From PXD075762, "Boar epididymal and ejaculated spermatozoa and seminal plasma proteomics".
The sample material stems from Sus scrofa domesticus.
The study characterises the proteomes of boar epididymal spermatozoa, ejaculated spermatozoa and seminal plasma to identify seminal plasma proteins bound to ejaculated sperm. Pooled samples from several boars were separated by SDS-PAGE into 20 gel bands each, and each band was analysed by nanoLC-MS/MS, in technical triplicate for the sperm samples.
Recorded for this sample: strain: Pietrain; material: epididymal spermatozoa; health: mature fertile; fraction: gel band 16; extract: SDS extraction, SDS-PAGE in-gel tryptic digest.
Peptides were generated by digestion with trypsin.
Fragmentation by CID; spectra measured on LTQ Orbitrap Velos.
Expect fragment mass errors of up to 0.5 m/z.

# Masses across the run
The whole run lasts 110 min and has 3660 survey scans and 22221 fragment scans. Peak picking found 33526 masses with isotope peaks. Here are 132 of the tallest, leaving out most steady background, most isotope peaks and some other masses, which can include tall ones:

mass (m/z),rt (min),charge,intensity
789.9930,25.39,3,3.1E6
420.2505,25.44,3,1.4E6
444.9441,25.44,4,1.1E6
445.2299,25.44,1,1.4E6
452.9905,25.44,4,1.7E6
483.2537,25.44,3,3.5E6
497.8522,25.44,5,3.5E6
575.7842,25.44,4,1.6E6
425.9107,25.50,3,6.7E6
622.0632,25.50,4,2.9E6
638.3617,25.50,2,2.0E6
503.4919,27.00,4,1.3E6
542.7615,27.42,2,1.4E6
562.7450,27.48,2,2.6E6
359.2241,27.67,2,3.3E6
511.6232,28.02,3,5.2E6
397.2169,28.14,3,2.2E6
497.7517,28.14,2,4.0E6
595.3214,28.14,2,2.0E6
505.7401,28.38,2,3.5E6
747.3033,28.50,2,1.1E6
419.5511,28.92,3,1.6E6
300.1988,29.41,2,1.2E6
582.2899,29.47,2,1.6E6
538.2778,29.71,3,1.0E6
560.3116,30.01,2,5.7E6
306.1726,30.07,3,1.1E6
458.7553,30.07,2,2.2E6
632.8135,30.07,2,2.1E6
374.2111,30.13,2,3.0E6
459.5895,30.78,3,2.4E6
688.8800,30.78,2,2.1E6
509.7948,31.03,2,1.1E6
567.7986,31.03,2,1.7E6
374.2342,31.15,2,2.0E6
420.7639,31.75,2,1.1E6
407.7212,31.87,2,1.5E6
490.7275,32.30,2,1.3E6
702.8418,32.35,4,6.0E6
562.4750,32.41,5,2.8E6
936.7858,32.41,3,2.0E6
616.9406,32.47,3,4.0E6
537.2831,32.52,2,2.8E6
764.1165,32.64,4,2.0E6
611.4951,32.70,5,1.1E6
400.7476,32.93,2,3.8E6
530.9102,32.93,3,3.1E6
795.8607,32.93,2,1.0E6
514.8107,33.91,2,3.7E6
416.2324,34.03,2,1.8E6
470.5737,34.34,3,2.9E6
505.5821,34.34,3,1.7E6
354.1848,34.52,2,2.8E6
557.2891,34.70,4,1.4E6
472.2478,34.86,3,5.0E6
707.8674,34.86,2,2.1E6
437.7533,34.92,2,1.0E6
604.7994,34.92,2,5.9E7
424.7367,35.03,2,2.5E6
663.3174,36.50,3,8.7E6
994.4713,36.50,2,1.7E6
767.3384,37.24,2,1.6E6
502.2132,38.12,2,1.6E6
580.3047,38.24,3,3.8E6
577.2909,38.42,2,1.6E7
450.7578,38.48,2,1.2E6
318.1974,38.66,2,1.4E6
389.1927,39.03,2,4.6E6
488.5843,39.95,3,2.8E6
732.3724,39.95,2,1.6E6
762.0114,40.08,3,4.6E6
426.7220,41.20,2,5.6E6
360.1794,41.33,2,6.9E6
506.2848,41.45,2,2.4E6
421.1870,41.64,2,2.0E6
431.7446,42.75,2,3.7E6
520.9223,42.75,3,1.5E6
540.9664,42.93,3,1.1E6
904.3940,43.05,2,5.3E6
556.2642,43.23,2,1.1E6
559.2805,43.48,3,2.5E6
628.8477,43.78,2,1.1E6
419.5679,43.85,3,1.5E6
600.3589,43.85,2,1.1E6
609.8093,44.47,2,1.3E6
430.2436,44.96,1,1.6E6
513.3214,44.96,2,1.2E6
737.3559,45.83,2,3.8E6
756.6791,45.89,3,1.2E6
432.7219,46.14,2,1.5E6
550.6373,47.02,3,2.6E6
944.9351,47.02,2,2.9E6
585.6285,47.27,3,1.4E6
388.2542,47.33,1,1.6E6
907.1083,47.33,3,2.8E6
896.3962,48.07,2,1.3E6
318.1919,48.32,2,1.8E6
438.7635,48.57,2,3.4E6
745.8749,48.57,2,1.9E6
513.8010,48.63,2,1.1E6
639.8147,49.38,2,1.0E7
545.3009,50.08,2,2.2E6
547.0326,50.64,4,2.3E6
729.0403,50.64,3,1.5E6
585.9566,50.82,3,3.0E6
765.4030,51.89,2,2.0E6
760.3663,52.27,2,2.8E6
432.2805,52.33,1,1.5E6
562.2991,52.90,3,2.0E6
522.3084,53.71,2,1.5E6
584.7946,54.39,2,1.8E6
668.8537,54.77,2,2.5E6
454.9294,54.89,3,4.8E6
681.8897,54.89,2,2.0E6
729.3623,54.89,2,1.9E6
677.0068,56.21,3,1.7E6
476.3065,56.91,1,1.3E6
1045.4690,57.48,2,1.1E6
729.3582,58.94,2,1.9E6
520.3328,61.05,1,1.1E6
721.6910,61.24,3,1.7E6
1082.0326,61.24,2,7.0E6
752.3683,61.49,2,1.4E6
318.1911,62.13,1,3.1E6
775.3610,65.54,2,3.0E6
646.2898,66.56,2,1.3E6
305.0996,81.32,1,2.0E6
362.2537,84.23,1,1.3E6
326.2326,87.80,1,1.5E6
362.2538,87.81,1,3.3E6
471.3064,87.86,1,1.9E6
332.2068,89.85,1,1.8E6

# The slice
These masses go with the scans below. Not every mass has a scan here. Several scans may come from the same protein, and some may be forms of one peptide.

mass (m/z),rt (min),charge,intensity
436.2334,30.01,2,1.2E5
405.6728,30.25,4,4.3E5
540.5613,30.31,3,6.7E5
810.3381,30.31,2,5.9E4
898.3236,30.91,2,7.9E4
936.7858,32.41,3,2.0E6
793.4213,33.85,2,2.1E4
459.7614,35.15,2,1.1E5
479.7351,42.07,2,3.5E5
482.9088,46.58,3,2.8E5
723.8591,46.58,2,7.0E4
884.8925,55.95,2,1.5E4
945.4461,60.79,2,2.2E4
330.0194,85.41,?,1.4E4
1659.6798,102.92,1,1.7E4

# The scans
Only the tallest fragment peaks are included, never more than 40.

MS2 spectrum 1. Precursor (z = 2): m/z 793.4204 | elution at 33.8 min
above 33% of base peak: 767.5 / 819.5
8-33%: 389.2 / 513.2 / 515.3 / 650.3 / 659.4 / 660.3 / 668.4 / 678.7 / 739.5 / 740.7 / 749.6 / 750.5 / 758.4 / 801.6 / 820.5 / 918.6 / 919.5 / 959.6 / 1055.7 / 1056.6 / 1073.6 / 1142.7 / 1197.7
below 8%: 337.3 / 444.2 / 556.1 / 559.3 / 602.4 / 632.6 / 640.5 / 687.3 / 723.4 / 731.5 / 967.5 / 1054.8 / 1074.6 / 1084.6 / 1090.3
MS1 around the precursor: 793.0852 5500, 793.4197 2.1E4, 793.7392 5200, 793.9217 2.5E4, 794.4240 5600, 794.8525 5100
Peaks accounted for:
819.5,y(7)
767.5,b(8)
820.5,y(7) isotope
1055.7,y(9)
1197.7,b(12)
668.4,b(7)
389.2,y(3)
918.6,y(8)
1056.6,y(9) isotope
513.2,b(6)-H2O
919.5,y(8) isotope
1142.7,y(10)
559.3,y(5)
640.5,a(7)
444.2,b(5)
1084.6,b(11)
Hits:
1. AGTITSHVPYGINQK - 0.99
Source protein: Cytosolic 5'-nucleotidase 1B (LOC100516797, A0A4X1U7R5)

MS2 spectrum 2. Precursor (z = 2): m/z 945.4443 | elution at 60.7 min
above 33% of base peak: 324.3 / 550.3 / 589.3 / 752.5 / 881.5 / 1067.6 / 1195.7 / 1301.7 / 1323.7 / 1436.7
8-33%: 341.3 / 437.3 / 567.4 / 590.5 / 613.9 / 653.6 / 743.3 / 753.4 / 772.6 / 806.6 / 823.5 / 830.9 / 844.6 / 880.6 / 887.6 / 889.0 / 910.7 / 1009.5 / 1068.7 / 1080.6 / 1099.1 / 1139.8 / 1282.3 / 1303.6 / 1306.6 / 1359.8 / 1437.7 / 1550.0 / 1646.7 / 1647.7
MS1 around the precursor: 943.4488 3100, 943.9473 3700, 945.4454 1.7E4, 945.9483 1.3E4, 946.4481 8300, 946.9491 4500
Peaks accounted for:
1323.7,y(10)
1067.6,y(8)
881.5,y(7)
752.5,y(6)
1436.7,y(11)
324.3,b(3)-NH3
1195.7,y(9)
1301.7,b(10)
589.3,y(5)
550.3,b(5)-NH3
567.4,b(5)
1306.6,y(10)-NH3
823.5,b(7)
1437.7,y(11) isotope
1647.7,b(13) isotope
437.3,b(4)-NH3
653.6,y(10)-H2O 2+
1646.7,b(13)
590.5,y(5) isotope
753.4,y(6) isotope
341.3,b(3)
1068.7,y(8) isotope
1009.5,b(8)
Hits:
1. NPELLQQWEYC(cam)GQPK - 0.99
Source protein: Peptidyl-tRNA hydrolase 2, mitochondrial (PTRH2, A0A8D1ACD3)

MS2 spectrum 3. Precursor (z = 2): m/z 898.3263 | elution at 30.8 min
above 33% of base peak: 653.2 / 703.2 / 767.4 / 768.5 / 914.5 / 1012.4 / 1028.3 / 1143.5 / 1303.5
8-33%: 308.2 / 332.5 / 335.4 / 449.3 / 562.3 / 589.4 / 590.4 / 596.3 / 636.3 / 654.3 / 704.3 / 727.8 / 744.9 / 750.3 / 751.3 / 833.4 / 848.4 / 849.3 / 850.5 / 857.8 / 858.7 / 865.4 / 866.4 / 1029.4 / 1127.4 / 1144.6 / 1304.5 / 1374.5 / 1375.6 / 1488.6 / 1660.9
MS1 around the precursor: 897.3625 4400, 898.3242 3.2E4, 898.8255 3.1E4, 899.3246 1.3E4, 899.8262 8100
Peaks accounted for:
653.2,y(5) or b(5)
767.4,y(6)
1303.5,y(10)
1028.3,y(8)
1143.5,y(9)
1012.4,b(8)-NH3
914.5,y(7)
449.3,y(3)
1304.5,y(10) isotope
1144.6,y(9) isotope
1488.6,y(12)
865.4,b(7)-NH3
636.3,b(5)-NH3 or y(5)-NH3
1374.5,y(11)
596.3,y(4)
744.9,y(12) 2+
750.3,b(6)-H2O or y(6)-NH3
335.4,y(2)
308.2,b(2)
Hits:
1. FC(cam)NAC(cam)DNFNGM(ox)NC(cam)R - 0.99
Source protein: Uncharacterized protein (A0A8D0ZI96)

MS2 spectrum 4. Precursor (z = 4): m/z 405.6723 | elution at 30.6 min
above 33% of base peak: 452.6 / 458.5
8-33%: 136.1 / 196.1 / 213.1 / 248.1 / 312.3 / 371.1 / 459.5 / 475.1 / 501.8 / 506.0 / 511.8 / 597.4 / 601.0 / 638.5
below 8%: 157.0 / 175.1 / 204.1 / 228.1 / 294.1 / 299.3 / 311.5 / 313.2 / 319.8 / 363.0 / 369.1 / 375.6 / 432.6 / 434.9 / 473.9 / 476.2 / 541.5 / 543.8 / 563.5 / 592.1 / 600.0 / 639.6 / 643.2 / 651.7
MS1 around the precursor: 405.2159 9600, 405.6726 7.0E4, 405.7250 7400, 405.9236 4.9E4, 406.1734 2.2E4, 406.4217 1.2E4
Peaks accounted for:
458.5,y(10) 3+
475.1,y(6) 2+ or y(3)
248.1,b(2)
312.3,y(2)
601.0,y(8) 2+
511.8,y(11) 3+
136.1,imm. Y
638.5,y(4)
639.6,y(4) isotope
651.7,y(9) 2+
175.1,y(1)
Hits:
1. SC(cam)ATDHFYYYHR - 0.99
Source protein: Uncharacterized protein (A0A8D0ZI96)

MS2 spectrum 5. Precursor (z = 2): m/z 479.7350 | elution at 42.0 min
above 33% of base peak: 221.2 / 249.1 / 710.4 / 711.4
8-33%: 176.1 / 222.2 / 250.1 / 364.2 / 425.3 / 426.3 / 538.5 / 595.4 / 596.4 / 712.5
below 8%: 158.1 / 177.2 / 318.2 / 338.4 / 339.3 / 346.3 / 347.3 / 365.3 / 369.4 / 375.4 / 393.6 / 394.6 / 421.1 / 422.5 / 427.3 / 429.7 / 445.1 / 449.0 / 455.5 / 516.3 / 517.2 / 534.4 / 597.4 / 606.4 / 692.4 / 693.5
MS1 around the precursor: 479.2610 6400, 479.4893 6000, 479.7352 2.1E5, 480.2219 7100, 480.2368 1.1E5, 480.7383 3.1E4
Peaks accounted for:
710.4,y(6)
221.2,a(2)
249.1,b(2)
595.4,y(5)
425.3,y(3)
364.2,b(3)
538.5,y(4)
516.3,b(5)-H2O
692.4,y(6)-H2O
338.4,y(2)
365.3,b(3) isotope
158.1,y(1)-NH3
534.4,b(5)
346.3,b(3)-H2O
Hits:
1. TFDGLSYR - 0.99
Source protein: Zonadhesin (ZAN, Q28983)

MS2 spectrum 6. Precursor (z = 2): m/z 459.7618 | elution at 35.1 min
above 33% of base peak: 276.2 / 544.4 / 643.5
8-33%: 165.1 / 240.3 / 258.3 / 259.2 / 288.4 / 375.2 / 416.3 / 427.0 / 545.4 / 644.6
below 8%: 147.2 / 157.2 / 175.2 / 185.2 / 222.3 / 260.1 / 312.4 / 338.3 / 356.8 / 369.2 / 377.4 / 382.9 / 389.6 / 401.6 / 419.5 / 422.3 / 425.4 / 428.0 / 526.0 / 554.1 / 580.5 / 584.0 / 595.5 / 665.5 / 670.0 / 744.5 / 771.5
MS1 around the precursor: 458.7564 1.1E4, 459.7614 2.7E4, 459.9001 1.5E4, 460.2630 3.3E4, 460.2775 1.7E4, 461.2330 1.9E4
Peaks accounted for:
643.5,y(5)
276.2,b(2)
544.4,y(4)
258.3,b(2)-H2O
644.6,y(5) isotope
416.3,y(3)
288.4,y(2)
545.4,y(4) isotope
375.2,b(3)
175.2,y(1)
157.2,y(1)-H2O
771.5,y(6)
744.5,b(6)
Hits:
1. FQVQQLR - 0.99
Source protein: IZUMO family member 2 (A0A4X1VXH7)

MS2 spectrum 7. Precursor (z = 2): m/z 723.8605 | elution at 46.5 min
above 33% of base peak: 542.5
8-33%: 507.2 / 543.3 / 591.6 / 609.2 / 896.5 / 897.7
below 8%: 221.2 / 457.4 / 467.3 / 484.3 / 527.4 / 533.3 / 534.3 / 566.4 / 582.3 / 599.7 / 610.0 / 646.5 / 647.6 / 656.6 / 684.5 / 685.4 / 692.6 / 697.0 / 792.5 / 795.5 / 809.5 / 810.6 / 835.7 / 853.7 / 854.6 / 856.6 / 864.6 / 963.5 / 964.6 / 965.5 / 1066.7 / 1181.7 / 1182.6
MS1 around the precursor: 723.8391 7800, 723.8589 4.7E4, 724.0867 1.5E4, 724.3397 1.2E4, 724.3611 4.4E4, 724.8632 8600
Peaks accounted for:
542.5,y(9) 2+
896.5,y(7)-NH3
507.2,y(4)
897.7,y(7)-NH3 isotope
809.5,y(6)-NH3
1181.7,y(10)-NH3
1066.7,y(9)-NH3
221.2,a(2)
810.6,y(6)-NH3 isotope
457.4,y(7) 2+
1182.6,y(10)-NH3 isotope
Hits:
1. TFDGLSYRFQGR - 0.90
Source protein: Zonadhesin (ZAN, Q28983)

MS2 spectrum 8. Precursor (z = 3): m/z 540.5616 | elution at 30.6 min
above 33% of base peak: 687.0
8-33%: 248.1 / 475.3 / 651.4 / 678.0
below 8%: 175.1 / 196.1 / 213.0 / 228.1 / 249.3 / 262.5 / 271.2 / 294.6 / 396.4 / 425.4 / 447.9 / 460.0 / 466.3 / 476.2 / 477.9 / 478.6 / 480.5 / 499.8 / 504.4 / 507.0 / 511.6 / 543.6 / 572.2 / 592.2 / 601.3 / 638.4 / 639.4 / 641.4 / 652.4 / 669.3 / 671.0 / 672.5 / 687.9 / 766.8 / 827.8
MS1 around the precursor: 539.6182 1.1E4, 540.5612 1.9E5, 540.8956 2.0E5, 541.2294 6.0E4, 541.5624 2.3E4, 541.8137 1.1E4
Same neutral mass as scan 4, in a different charge state and at about the same time. Recurring here: scan 4's b(2), y(1), y(4) and y(9) 2+.
Peaks accounted for:
687.0,y(10) 2+
651.4,y(9) 2+
678.0,y(10)-H2O 2+
248.1,b(2)
475.3,y(3)
638.4,y(4)
175.1,y(1)
476.2,y(3) isotope
766.8,y(11) 2+
Hits:
1. SC(cam)ATDHFYYYHR - 0.99
Source protein: Uncharacterized protein (A0A8D0ZI96)

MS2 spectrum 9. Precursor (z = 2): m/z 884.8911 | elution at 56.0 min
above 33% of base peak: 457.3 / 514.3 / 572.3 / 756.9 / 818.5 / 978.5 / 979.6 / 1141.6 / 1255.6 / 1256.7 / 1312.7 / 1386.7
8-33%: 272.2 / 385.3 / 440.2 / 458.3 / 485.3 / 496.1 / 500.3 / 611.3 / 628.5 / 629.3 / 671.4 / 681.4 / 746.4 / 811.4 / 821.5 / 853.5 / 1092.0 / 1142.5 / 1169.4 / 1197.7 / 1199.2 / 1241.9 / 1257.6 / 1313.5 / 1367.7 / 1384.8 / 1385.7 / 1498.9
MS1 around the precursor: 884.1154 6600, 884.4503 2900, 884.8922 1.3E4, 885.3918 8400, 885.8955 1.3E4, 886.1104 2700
Peaks accounted for:
978.5,y(8)
457.3,y(4)
572.3,y(5)
979.6,y(8) isotope
818.5,y(7)
1312.7,b(10)
514.3,b(4)
1141.6,y(9)
756.9,y(12) 2+
1255.6,y(10)
1384.8,y(11)
272.2,y(2)
1313.5,b(10) isotope
628.5,b(5) or y(10) 2+
440.2,y(4)-NH3
671.4,y(6)
458.3,y(4) isotope
496.1,b(4)-H2O
1385.7,y(11) isotope
1367.7,y(11)-NH3
1142.5,y(9) isotope
611.3,b(5)-NH3
385.3,b(3)
Hits:
1. C(pyrocam)IKENYC(cam)FVDGQPR - 0.75
2. none of these - 0.25
Source protein: IZUMO family member 2 (A0A4X1VXH7), if the peptide is right

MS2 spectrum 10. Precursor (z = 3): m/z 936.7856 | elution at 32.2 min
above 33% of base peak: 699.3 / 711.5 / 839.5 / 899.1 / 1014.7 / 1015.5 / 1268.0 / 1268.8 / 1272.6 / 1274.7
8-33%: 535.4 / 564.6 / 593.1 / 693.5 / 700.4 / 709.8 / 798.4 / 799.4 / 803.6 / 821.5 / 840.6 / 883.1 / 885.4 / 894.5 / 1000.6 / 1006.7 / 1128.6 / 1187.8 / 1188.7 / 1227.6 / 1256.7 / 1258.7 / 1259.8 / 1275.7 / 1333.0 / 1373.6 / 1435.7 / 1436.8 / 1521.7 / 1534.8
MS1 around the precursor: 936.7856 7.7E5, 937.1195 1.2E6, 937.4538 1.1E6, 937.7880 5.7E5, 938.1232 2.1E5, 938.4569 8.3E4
Peaks accounted for: no ion series assigned
Hits: unassigned

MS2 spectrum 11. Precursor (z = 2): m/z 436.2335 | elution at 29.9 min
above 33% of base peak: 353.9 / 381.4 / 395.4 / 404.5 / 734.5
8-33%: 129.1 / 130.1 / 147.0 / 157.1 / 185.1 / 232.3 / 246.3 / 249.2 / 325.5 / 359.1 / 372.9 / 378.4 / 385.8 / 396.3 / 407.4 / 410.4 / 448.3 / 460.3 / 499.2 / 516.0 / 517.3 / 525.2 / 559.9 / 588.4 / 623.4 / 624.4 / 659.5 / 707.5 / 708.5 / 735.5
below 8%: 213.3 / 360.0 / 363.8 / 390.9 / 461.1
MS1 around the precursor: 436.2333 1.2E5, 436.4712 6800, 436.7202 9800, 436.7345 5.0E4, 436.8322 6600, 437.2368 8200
Peaks accounted for:
353.9,y(6)-H2O 2+
623.4,y(5)
460.3,y(4)
147.0,y(1)
359.1,y(3)
130.1,y(1)-NH3
249.2,b(2)
246.3,y(2)
707.5,b(6)-H2O or y(6)-NH3
129.1,y(1)-H2O
360.0,y(3) isotope
Hits:
1. M(ox)TYTLVK - 0.99
Source protein: Zonadhesin (ZAN, Q28983)

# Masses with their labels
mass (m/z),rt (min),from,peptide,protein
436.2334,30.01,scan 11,M(ox)TYTLVK,ZAN
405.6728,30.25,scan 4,SC(cam)ATDHFYYYHR,Uncharacterized protein (A0A8D0ZI96)
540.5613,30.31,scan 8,SC(cam)ATDHFYYYHR,Uncharacterized protein (A0A8D0ZI96)
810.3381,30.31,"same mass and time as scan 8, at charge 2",SC(cam)ATDHFYYYHR,Uncharacterized protein (A0A8D0ZI96)
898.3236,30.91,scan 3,FC(cam)NAC(cam)DNFNGM(ox)NC(cam)R,Uncharacterized protein (A0A8D0ZI96)
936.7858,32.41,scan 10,not assigned,-
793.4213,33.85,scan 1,AGTITSHVPYGINQK,Cytosolic 5'-nucleotidase 1B (A0A4X1U7R5)
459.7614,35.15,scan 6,FQVQQLR,IZUMO family member 2 (A0A4X1VXH7)
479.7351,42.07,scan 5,TFDGLSYR,ZAN
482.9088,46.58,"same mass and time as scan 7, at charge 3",TFDGLSYRFQGR,ZAN
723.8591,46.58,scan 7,TFDGLSYRFQGR,ZAN
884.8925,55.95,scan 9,C(pyrocam)IKENYC(cam)FVDGQPR (uncertain),"IZUMO family member 2 (A0A4X1VXH7), if the peptide is right"
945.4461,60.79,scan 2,NPELLQQWEYC(cam)GQPK,PTRH2
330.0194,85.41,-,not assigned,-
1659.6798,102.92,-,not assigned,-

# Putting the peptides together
- Scans 3, 4 and 8: 2 peptides of Uncharacterized protein (A0A8D0ZI96). These scans cover residues 33-46 and 63-74 of its 145 residues.
- Scans 5, 7 and 11: 3 peptides of Zonadhesin (ZAN, Q28983). These scans cover residues 1980-1998 of its 2476 residues.